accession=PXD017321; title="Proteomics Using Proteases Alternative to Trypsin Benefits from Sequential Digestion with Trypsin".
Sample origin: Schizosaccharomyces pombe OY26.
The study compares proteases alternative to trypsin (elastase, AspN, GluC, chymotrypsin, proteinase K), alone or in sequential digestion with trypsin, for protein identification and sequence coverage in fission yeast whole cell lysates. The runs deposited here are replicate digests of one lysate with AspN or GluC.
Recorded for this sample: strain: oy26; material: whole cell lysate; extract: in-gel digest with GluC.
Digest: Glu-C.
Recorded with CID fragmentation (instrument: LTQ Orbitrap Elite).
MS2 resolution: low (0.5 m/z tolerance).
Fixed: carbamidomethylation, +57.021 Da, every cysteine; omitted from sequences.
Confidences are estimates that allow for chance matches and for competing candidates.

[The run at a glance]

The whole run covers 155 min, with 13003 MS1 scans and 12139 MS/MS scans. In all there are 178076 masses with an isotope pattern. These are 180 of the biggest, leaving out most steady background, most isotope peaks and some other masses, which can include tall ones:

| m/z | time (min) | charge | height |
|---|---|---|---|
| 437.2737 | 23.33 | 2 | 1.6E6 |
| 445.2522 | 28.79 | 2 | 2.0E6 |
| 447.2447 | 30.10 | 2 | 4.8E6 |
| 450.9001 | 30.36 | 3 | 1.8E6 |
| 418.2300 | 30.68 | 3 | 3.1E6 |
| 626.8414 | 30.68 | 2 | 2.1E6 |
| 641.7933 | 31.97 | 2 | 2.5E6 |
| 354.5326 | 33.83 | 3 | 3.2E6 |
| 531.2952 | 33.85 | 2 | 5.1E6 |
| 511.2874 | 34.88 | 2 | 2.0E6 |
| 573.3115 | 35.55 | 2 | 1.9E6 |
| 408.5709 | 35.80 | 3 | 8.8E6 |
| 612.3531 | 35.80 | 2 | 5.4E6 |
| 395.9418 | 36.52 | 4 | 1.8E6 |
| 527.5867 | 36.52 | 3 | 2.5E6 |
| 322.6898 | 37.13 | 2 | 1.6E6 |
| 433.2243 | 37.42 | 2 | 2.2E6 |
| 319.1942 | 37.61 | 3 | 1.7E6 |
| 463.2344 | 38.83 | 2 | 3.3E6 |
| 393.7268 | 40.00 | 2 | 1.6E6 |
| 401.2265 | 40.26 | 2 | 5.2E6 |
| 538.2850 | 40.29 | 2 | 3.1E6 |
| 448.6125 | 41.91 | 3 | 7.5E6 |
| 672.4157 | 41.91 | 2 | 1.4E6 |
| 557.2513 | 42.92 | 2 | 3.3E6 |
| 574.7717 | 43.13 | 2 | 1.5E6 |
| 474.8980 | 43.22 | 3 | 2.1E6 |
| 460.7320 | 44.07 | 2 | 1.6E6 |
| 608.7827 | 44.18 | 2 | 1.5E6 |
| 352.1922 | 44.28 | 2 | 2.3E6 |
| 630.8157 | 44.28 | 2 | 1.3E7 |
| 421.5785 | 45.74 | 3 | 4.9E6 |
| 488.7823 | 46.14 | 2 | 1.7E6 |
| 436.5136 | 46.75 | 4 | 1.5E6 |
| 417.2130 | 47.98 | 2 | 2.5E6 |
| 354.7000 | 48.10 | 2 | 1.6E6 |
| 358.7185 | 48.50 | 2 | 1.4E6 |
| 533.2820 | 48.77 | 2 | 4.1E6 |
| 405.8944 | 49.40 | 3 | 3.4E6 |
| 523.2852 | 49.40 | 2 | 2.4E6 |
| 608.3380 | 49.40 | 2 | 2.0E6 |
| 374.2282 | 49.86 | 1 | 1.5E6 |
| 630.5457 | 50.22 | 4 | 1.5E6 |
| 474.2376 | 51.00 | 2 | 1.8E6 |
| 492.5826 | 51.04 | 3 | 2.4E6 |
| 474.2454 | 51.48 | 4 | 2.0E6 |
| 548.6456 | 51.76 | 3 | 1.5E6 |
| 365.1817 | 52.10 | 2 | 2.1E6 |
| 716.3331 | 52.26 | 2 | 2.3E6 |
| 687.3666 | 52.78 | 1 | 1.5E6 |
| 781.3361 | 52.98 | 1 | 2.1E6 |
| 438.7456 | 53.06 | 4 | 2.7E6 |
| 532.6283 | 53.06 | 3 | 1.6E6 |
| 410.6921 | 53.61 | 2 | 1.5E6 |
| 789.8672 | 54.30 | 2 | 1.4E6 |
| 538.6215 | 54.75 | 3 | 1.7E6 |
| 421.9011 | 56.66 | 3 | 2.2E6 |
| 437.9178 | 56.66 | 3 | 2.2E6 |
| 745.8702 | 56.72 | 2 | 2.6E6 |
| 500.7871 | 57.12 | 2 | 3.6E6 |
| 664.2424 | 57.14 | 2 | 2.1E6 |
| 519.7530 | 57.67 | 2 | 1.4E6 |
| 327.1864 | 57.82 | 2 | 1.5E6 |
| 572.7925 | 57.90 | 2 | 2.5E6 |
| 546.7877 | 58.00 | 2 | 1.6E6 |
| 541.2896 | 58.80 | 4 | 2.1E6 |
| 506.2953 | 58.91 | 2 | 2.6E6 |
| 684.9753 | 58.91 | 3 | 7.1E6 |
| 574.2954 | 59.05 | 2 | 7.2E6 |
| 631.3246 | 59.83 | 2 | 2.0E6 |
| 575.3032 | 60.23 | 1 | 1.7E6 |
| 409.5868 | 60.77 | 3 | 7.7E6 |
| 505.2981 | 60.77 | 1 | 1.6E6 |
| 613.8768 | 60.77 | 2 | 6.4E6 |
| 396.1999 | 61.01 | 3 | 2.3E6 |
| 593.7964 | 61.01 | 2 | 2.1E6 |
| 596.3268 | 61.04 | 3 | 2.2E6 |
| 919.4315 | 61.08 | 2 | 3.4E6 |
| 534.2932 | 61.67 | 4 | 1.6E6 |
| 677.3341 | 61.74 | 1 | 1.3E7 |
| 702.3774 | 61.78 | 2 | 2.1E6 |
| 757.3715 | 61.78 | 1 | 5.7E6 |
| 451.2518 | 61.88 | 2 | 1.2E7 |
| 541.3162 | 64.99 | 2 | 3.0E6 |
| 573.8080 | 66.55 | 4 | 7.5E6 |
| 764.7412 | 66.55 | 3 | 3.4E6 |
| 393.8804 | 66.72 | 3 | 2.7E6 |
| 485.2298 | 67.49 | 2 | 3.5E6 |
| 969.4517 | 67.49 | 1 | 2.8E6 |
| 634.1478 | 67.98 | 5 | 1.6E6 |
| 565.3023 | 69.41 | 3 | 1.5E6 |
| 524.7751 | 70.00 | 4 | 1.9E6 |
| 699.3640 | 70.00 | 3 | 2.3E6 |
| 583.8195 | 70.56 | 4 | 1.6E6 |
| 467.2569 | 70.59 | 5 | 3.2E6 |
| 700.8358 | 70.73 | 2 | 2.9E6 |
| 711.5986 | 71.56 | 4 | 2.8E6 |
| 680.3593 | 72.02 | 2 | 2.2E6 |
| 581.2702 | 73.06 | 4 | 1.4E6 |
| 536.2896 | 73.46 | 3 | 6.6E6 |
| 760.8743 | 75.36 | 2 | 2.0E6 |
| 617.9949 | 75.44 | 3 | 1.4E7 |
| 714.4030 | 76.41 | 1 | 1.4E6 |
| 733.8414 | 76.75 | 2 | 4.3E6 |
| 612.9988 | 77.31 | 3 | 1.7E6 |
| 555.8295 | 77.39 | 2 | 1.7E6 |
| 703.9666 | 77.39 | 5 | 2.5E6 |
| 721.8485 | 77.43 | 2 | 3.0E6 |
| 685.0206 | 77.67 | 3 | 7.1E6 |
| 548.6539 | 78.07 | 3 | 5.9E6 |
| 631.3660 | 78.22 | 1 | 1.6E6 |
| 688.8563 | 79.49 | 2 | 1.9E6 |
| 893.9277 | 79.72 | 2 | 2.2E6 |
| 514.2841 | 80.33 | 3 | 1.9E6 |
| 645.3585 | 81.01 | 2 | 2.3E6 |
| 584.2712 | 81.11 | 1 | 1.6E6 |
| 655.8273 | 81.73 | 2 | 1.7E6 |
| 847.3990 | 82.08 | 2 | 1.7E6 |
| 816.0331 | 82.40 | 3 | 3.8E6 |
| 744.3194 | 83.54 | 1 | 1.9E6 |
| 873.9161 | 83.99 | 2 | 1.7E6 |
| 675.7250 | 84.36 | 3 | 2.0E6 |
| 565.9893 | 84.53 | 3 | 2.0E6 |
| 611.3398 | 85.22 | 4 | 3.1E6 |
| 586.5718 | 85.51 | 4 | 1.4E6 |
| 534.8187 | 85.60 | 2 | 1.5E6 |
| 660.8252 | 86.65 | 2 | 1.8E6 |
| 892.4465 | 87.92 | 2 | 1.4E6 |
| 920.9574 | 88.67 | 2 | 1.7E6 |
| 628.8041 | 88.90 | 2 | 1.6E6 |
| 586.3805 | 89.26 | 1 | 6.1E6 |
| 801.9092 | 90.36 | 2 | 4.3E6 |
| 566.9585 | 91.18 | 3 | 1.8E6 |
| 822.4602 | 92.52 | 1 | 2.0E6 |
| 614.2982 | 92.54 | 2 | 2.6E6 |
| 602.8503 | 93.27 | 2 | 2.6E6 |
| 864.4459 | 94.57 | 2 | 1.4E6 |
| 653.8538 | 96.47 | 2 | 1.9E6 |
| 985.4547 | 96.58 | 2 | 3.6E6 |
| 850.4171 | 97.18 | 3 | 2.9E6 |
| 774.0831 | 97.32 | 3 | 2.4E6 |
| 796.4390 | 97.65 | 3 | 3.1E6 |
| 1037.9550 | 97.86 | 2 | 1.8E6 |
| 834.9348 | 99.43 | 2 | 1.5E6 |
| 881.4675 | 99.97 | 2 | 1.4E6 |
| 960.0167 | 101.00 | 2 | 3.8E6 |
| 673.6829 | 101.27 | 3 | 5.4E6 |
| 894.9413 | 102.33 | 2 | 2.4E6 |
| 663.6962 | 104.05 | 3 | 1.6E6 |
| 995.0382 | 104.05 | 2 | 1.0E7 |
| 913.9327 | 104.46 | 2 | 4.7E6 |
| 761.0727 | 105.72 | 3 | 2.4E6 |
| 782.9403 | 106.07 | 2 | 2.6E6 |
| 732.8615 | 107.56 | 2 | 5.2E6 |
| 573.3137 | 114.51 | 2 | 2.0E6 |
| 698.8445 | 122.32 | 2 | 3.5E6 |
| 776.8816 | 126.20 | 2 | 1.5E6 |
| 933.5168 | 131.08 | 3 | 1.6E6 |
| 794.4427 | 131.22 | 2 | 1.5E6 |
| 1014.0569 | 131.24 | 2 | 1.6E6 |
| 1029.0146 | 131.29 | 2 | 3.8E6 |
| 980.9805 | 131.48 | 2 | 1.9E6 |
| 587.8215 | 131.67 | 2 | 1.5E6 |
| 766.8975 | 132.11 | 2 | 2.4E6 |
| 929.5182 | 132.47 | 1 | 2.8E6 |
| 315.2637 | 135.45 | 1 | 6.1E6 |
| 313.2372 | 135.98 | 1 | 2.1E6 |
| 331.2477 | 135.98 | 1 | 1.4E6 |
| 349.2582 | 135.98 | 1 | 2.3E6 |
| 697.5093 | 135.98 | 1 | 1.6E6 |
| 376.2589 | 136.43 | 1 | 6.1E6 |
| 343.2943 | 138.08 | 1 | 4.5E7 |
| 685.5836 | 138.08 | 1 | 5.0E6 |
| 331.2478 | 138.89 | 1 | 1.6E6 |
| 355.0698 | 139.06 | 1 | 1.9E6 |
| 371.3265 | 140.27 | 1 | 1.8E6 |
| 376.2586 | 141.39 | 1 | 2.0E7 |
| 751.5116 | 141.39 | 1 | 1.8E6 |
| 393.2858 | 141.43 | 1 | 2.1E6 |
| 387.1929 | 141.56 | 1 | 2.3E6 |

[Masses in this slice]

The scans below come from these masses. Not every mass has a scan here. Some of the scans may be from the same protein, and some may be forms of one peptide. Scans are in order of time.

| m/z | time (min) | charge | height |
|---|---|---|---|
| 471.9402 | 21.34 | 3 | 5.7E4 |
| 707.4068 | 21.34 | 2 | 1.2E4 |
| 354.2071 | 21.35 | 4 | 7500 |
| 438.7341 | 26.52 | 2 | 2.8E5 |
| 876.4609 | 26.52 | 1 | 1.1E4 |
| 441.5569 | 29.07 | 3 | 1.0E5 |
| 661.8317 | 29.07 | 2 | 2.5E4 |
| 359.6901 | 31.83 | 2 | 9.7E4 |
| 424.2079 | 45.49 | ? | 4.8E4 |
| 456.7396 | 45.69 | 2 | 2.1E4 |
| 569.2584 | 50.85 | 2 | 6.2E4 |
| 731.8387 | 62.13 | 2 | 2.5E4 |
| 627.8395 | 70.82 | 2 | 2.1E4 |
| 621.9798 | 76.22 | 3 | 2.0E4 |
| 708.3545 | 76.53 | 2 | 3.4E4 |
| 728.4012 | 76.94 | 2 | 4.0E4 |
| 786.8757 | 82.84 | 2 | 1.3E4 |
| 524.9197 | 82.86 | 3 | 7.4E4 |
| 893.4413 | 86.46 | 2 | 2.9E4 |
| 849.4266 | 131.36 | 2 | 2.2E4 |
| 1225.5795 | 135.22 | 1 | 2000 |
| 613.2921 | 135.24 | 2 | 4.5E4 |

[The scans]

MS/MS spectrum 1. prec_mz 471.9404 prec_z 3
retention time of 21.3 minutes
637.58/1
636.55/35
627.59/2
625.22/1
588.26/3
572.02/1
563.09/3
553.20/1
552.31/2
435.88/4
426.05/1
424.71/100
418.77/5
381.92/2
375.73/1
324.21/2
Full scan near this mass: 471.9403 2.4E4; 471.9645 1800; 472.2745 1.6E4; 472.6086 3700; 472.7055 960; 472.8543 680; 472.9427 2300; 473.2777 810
Suggested sequence: AAPAKKAEKKKDE
Reliability: probable
Protein: Elongation factor 1-gamma (tef3, P40921)
Ion assignments: 552.31 y9++, 588.26 y10++ +A, 636.55 y11++ +P, 627.59 y11-H2O++, 424.71 y7++ or y11+++

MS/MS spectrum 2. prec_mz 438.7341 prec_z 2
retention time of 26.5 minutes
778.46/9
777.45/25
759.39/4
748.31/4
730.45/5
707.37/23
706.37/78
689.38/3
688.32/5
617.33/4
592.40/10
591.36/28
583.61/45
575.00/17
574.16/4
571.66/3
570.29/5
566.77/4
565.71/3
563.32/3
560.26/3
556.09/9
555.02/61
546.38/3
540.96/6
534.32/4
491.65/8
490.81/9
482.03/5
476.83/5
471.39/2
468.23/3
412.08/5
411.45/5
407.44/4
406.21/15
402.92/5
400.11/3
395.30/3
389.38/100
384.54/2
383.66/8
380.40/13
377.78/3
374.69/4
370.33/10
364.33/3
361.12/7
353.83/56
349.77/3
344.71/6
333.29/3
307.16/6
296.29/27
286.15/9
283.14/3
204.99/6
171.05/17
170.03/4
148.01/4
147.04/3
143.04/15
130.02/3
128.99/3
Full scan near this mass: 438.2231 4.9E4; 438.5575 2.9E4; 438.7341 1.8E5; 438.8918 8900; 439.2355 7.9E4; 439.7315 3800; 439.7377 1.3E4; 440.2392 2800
Suggested sequence: VADGKVCK
Reliability: confident
Protein: Elongation factor 1-gamma (tef3, P40921)
Ion assignments: 147.04 y1 +K, 307.16 y2 +C, 406.21 y3 +V, 534.32 y4 +K, 591.36 y5 +G, 296.29 y5++, 706.37 y6 +D, 353.83 y6++, 777.45 y7 +A, 389.38 y7++, 171.05 b2 +VA, 286.15 b3 +D, 471.39 b5 +GK, 570.29 b6 +V, 730.45 b7 +C, 688.32 y6-H2O, 759.39 y7-H2O, 380.40 y7-H2O++, 143.04 a2, 592.40 y5 isotope, 707.37 y6 isotope, 778.46 y7 isotope

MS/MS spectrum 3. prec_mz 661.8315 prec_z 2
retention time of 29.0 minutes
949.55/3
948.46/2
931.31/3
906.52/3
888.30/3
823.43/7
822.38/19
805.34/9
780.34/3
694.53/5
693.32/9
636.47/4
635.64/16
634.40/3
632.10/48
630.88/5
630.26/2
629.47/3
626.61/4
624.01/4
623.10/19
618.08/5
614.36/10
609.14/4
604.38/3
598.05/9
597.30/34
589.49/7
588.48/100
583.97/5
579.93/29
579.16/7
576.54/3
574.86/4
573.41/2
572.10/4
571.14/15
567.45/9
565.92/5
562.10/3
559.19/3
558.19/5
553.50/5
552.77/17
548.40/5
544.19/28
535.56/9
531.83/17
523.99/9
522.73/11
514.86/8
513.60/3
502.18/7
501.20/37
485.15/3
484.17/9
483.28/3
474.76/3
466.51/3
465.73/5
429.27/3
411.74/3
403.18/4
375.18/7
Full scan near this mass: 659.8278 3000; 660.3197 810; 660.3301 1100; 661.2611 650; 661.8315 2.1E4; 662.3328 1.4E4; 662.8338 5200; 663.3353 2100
Suggested sequence: RASADAGYRRAE
Reliability: confident
Protein: Small ribosomal subunit protein eS10A (rps1001, O14112)
Ion assignments: 375.18 y3 +RAE, 822.38 y7, 501.20 b5, 948.46 b9, 552.77 b10++ +R, 588.48 b11++ +A, 805.34 y7-NH3, 483.28 b5-H2O, 484.17 b5-NH3, 485.15 b5-NH3 isotope, 502.18 b5 isotope, 823.43 y7 isotope

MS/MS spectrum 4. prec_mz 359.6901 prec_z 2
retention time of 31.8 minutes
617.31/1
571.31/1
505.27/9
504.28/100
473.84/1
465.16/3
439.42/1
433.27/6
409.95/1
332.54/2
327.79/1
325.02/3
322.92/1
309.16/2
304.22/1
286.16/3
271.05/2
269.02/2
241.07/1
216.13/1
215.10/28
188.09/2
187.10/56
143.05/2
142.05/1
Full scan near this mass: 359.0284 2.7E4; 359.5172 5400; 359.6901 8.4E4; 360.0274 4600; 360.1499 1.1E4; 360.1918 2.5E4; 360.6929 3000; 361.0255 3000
Suggested sequence: LTNGGKE
Reliability: possible
Also possible: TLATANQ - unlikely
The fragments do not clearly separate these candidates.
Protein: Myo-inositol transporter 1 (itr1, Q10286), if the peptide is right
Ion assignments for the first candidate: 504.28 y5, 215.10 b2 +LT, 286.16 b6++, 187.10 a2, 505.27 y5 isotope

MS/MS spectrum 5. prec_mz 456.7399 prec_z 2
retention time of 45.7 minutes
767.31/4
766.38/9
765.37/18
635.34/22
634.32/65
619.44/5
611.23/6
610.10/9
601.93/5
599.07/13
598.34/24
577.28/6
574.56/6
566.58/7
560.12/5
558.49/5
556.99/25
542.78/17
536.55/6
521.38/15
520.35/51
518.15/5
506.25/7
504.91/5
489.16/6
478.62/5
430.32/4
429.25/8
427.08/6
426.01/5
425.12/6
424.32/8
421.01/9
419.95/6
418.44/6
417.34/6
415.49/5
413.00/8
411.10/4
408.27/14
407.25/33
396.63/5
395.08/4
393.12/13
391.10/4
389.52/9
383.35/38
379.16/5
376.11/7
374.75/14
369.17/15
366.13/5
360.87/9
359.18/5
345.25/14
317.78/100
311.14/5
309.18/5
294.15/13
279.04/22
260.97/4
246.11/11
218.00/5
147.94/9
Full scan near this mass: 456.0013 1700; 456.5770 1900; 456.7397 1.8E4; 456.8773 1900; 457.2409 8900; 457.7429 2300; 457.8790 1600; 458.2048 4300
Suggested sequence: RHLLNME
Reliability: confident
Protein: Glucosidase 2 subunit alpha (gls2, Q9US55)
Ion assignments: 147.94 y1 +E, 279.04 y2 +M, 393.12 y3 +N, 506.25 y4 +L, 294.15 b2 +RH, 407.25 b3 +L, 520.35 b4 +L, 634.32 b5 +N, 317.78 b5++, 765.37 b6 +M, 383.35 b6++, 376.11 y3-NH3, 489.16 y4-NH3, 521.38 b4 isotope, 635.34 b5 isotope, 766.38 b6 isotope

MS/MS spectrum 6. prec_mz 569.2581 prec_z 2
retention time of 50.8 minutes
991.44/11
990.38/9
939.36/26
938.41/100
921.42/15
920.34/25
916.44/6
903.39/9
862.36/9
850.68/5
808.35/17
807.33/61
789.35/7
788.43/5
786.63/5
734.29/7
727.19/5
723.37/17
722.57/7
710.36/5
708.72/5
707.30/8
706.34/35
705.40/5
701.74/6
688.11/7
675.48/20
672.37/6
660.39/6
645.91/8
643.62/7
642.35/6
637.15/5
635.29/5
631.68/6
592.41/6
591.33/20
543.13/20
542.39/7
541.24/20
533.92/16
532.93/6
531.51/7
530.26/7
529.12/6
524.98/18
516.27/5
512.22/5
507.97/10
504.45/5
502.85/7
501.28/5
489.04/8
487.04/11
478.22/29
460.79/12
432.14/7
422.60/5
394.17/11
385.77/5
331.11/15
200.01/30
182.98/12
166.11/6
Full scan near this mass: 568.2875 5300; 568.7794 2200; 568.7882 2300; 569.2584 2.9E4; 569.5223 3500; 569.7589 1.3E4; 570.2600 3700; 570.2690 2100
Suggested sequence: AQMTDLKDSE
Reliability: confident
Protein: Microtubule integrity protein mal3 (mal3, Q10113)
Ion assignments: 478.22 y4, 591.33 y5 +L, 706.34 y6 +D, 807.33 y7 +T, 938.41 y8 +M, 533.92 y9++ +Q, 200.01 b2 +AQ, 331.11 b3 +M, 432.14 b4 +T, 660.39 b6 +DL, 788.43 b7 +K, 903.39 b8 +D, 990.38 b9 +S, 789.35 y7-H2O, 920.34 y8-H2O, 460.79 y8-H2O++, 182.98 b2-NH3, 529.12 b5-H2O, 530.26 b5-NH3, 642.35 b6-H2O, 592.41 y5 isotope, 707.30 y6 isotope, 808.35 y7 isotope, 939.36 y8 isotope

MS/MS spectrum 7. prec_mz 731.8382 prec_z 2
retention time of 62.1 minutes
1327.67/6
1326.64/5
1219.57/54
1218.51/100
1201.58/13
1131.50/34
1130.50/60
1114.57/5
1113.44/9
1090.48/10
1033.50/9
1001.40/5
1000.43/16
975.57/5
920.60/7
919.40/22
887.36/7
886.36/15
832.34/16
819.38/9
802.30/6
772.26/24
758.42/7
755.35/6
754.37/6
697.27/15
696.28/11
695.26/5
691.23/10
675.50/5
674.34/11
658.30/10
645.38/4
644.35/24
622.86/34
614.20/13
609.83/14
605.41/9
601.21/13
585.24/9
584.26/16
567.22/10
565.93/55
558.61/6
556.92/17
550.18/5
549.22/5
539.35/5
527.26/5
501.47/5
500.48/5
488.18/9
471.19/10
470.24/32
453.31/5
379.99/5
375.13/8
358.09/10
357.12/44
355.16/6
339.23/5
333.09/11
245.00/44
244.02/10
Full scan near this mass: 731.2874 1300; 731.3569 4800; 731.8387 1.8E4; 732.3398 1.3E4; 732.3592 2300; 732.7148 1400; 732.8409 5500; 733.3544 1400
Suggested sequence: FANPNFQRDQPE
Reliability: confident
Protein: Heat shock factor protein (hsf1, Q02953)
Ion assignments: 245.00 y2 +PE, 488.18 y4 +DQ, 644.35 y5 +R, 772.26 y6 +Q, 919.40 y7 +F, 1033.50 y8 +N, 1130.50 y9 +P, 565.93 y9++, 622.86 y10++ +N, 333.09 b3 +FAN, 691.23 b6 +PNF, 819.38 b7 +Q, 975.57 b8 +R, 1090.48 b9 +D, 1218.51 b10 +Q, 609.83 b10++, 355.16 y3-H2O, 754.37 y6-H2O, 755.35 y6-NH3, 1113.44 y9-NH3, 556.92 y9-H2O++, 527.26 b5-NH3, 674.34 b6-NH3, 802.30 b7-NH3, 1201.58 b10-NH3, 658.30 y11++ or b11++, 645.38 y5 isotope, 675.50 b6-NH3 isotope, 920.60 y7 isotope, 1114.57 y9-NH3 isotope, 1131.50 y9 isotope, 1219.57 b10 isotope

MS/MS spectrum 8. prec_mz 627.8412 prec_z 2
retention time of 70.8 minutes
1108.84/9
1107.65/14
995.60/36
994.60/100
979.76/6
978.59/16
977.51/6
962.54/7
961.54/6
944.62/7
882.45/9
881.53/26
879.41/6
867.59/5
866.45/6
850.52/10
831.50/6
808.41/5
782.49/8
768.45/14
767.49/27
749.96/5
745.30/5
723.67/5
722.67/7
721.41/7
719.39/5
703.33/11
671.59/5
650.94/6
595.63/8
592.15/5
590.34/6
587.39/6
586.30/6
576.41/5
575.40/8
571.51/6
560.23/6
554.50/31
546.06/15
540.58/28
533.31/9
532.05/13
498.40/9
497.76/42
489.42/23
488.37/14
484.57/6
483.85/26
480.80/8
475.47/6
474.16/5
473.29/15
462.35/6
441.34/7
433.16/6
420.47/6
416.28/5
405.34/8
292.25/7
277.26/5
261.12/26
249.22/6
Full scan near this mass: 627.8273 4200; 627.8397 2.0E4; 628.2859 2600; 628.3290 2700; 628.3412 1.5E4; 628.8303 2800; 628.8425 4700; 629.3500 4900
Suggested sequence: IYQKAYNIIE
Reliability: confident
Protein: Importin subunit alpha-1 (cut15, O14063)
Ion assignments: 261.12 y2 +IE, 488.37 y4 +NI, 850.52 y7 +KAY, 978.59 y8 +Q, 571.51 y9++ +Y, 277.26 b2 +IY, 405.34 b3 +Q, 533.31 b4 +K, 767.49 b6 +AY, 881.53 b7 +N, 994.60 b8 +I, 497.76 b8++, 1107.65 b9 +I, 554.50 b9++, 961.54 y8-NH3, 587.39 b5-NH3, 977.51 b8-NH3, 249.22 a2, 768.45 b6 isotope, 882.45 b7 isotope, 979.76 y8 isotope, 995.60 b8 isotope, 1108.84 b9 isotope

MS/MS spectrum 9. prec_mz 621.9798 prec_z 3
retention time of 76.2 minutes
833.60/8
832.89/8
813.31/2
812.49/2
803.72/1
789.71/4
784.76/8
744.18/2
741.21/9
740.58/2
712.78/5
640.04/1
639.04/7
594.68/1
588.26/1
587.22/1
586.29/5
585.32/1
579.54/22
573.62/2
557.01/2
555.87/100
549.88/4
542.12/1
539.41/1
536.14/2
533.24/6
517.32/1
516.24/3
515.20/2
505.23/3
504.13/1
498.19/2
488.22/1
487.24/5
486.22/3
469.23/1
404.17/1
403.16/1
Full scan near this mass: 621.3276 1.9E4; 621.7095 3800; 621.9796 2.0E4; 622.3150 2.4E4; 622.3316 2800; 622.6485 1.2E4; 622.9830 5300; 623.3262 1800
Suggested sequence: GAAPSGFAPSFRGGFGRPQ
Reliability: probable
Protein: Small ribosomal subunit protein eS10A (rps1001, O14112)
Ion assignments: 639.04 y12++, 741.21 y14++ +GF, 784.76 y15++ +S, 832.89 y16++ +P, 555.87 y16+++, 579.54 y17+++ +A, 586.29 y5-H2O, 587.22 y5-H2O isotope

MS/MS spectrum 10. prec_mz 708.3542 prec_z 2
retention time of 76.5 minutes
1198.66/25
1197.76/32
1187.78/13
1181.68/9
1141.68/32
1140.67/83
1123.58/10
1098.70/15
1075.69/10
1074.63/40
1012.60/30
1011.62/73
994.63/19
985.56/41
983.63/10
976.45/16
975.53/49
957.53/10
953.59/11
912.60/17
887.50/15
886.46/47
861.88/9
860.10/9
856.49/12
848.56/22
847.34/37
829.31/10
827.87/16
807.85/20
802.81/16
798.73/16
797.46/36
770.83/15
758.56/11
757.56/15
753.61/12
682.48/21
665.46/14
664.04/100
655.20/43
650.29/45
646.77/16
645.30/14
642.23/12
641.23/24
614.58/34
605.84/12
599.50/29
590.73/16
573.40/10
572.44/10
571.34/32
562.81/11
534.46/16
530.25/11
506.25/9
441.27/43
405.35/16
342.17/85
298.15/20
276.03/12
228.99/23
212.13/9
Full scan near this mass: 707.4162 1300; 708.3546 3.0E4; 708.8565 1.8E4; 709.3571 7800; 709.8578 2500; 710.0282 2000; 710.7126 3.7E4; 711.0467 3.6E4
Suggested sequence: NNLVKLDDVEGEA
Reliability: confident
Protein: RWD domain-containing protein C1393.09c (SPCC1393.09c, O94721)
Ion assignments: 276.03 y3 +GEA, 405.35 y4 +E, 847.34 y8, 975.53 y9 +K, 1074.63 y10 +V, 1187.78 y11 +L, 228.99 b2 +NN, 342.17 b3 +L, 441.27 b4 +V, 682.48 b6 +KL, 797.46 b7 +D, 912.60 b8 +D, 1011.62 b9 +V, 1140.67 b10 +E, 1197.76 b11 +G, 599.50 b11++, 664.04 b12++ +E, 957.53 y9-H2O, 212.13 b2-NH3, 665.46 b6-NH3, 994.63 b9-NH3, 1123.58 b10-NH3, 983.63 a9, 976.45 y9 isotope, 1012.60 b9 isotope, 1075.69 y10 isotope, 1141.68 b10 isotope, 1198.66 b11 isotope

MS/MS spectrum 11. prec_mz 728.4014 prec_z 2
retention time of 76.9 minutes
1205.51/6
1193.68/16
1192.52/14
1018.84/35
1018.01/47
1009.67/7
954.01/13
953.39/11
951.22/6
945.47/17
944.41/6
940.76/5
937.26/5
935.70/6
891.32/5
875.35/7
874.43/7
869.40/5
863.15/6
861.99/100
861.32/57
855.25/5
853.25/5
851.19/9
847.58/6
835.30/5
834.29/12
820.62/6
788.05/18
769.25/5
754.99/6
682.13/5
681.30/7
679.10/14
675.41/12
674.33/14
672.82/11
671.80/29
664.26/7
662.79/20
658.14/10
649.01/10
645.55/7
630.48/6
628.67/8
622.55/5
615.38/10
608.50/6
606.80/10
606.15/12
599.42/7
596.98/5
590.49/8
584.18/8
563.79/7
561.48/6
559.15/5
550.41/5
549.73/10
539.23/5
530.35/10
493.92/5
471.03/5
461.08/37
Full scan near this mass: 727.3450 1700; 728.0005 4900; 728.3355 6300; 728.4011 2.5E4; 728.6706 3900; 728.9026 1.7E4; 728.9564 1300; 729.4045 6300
Suggested sequence: no reliable match

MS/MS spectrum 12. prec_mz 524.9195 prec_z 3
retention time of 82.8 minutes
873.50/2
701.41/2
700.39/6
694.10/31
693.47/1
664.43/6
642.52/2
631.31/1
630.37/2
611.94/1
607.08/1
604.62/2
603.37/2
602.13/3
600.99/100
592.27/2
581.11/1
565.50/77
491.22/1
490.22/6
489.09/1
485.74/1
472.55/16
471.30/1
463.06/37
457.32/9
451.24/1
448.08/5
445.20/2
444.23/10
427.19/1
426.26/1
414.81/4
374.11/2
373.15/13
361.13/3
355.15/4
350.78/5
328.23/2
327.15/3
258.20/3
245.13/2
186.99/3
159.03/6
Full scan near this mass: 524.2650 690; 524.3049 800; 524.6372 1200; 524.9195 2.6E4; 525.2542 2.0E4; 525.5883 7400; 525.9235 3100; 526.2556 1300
Suggested sequence: DAWAWDKPIEGRE
Reliability: confident
Protein: Elongation factor 1-gamma (tef3, P40921)
Ion assignments: 361.13 y3 +GRE, 490.22 y4 +E, 700.39 y6 +PI, 350.78 y6++, 414.81 y7++ +K, 472.55 y8++ +D, 565.50 y9++ +W, 600.99 y10++ +A, 694.10 y11++ +W, 463.06 y11+++, 186.99 b2 +DA, 373.15 b3 +W, 444.23 b4 +A, 630.37 b5 +W, 355.15 b3-H2O, 457.32 y11-NH3+++ or y11-H2O+++, 374.11 b3 isotope, 445.20 b4 isotope, 491.22 y4 isotope, 631.31 b5 isotope, 701.41 y6 isotope

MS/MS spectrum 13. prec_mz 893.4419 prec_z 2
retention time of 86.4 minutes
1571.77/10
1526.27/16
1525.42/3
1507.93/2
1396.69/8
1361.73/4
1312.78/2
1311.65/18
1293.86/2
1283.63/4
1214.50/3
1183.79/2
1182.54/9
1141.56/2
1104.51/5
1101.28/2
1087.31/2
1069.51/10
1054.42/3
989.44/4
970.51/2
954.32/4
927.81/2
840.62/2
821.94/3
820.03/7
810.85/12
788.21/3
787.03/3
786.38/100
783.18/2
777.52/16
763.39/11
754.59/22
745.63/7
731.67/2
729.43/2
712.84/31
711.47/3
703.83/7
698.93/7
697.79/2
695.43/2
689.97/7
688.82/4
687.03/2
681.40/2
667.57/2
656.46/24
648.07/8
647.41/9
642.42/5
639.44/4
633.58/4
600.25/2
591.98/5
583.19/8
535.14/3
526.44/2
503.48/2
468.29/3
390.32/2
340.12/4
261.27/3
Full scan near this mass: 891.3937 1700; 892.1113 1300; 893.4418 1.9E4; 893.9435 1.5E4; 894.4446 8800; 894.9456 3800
Suggested sequence: TIPLEQDKENDLELE
Reliability: confident
Protein: Importin subunit alpha-1 (cut15, O14063)
Ion assignments: 261.27 y2 +LE, 390.32 y3 +E, 503.48 y4 +L, 989.44 y8, 1104.51 y9 +D, 1361.73 y11 +EQ, 681.40 y11++, 1571.77 y13 +PL, 786.38 y13++, 1054.42 b9, 1283.63 b11 +ND, 1396.69 b12 +L, 763.39 b13++ +E, 1214.50 y10-H2O, 777.52 y13-H2O++, 1507.93 b13-H2O, 754.59 b13-H2O++, 526.44 a5

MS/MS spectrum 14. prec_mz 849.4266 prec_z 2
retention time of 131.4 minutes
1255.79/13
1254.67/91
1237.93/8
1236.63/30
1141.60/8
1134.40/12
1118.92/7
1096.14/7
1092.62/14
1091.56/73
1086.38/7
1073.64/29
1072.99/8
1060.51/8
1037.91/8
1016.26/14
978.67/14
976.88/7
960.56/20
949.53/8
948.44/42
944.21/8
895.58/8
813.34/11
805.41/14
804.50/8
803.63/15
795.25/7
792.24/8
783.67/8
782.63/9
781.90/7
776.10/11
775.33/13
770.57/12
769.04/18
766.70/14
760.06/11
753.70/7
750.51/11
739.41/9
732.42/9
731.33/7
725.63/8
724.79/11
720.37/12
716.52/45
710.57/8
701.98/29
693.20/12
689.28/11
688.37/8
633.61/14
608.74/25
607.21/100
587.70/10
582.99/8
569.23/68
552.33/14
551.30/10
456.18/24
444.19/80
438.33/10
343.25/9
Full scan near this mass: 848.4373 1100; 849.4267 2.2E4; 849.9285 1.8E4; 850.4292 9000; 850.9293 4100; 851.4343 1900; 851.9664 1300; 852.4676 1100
Suggested sequence: LSIYCIDLLYPAQE
Reliability: probable
Protein: Uncharacterized protein C1F12.08 (SPAC1F12.08, Q10350)
Ion assignments: 444.19 y4, 607.21 y5 +Y, 720.37 y6 +L, 948.44 y8 +DL, 750.51 b6, 1091.56 b9 +DLL, 1254.67 b10 +Y, 732.42 b6-H2O, 960.56 b8-H2O, 1073.64 b9-H2O, 1236.63 b10-H2O, 949.53 y8 isotope, 1092.62 b9 isotope, 1255.79 b10 isotope

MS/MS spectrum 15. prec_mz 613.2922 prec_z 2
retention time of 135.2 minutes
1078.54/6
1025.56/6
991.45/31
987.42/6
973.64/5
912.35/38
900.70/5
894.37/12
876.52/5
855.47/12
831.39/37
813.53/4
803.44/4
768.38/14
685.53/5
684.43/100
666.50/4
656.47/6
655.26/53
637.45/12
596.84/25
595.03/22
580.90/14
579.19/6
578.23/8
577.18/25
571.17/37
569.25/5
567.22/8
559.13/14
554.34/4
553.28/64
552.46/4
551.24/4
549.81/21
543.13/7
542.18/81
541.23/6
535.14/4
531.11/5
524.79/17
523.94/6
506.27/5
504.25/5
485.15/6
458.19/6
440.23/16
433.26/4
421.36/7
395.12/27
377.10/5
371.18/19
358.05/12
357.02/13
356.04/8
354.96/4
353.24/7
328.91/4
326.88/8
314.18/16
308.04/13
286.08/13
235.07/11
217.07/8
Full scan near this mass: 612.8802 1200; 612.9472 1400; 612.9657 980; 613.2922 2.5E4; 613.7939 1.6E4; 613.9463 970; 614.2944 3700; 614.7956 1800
Suggested sequence: [Acetyl]-SAIGSLIFCSE
Reliability: confident
Protein: DNA-directed RNA polymerase I subunit RPA12 (rpa12, O94703)
Ion assignments: 235.07 y2 +SE, 395.12 y3 +C, 542.18 y4 +F, 655.26 y5 +I, 768.38 y6 +L, 855.47 y7 +S, 912.35 y8 +G, 1025.56 y9 +I, 314.18 b3 +[Acetyl]-SAI, 371.18 b4 +G, 458.19 b5 +S, 571.17 b6 +L, 684.43 b7 +I, 831.39 b8 +F, 991.45 b9 +C, 217.07 y2-H2O, 377.10 y3-H2O, 894.37 y8-H2O, 353.24 b4-H2O, 440.23 b5-H2O, 553.28 b6-H2O, 666.50 b7-H2O, 813.53 b8-H2O, 286.08 a3, 803.44 a8, 543.13 y4 isotope, 554.34 b6-H2O isotope, 685.53 b7 isotope

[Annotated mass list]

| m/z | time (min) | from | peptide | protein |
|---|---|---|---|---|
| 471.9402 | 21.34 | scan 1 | AAPAKKAEKKKDE | tef3 |
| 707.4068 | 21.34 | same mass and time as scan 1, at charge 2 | AAPAKKAEKKKDE | tef3 |
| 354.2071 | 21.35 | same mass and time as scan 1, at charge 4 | AAPAKKAEKKKDE | tef3 |
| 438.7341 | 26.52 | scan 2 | VADGKVCK | tef3 |
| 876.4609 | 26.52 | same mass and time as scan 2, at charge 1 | VADGKVCK | tef3 |
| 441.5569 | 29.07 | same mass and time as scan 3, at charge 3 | RASADAGYRRAE | rps1001 |
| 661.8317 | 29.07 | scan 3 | RASADAGYRRAE | rps1001 |
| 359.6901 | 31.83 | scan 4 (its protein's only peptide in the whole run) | LTNGGKE (only a guess) | itr1, if the peptide is right (rests on one peptide) |
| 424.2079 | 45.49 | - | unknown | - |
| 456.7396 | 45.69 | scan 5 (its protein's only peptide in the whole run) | RHLLNME | gls2 (rests on one peptide) |
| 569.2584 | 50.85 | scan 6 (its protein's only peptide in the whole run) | AQMTDLKDSE | mal3 (rests on one peptide) |
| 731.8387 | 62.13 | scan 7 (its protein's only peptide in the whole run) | FANPNFQRDQPE | hsf1 (rests on one peptide) |
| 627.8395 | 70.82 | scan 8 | IYQKAYNIIE | cut15 |
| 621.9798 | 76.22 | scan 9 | GAAPSGFAPSFRGGFGRPQ | rps1001 |
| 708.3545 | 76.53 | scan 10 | NNLVKLDDVEGEA | SPCC1393.09c |
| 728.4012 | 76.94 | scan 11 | unknown | - |
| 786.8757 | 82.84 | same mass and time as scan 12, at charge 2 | DAWAWDKPIEGRE | tef3 |
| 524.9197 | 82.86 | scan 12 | DAWAWDKPIEGRE | tef3 |
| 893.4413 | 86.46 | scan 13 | TIPLEQDKENDLELE | cut15 |
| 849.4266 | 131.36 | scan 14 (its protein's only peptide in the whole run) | LSIYCIDLLYPAQE | SPAC1F12.08 (rests on one peptide) |
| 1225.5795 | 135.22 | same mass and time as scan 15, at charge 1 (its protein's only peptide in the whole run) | [Acetyl]-SAIGSLIFCSE | rpa12 (rests on one peptide) |
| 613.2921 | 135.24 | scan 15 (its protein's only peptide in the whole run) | [Acetyl]-SAIGSLIFCSE | rpa12 (rests on one peptide) |

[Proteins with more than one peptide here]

- Scans 1, 2 and 12: 3 peptides of Elongation factor 1-gamma (tef3, P40921). These scans cover residues 222-234 and 389-409 of its 409 residues.
- Scans 3 and 9: 2 peptides of Small ribosomal subunit protein eS10A (rps1001, O14112). These scans cover residues 110-121 and 126-144 of its 144 residues.
- Scans 8 and 13: 2 peptides of Importin subunit alpha-1 (cut15, O14063). These scans cover residues 63-77 and 488-497 of its 542 residues.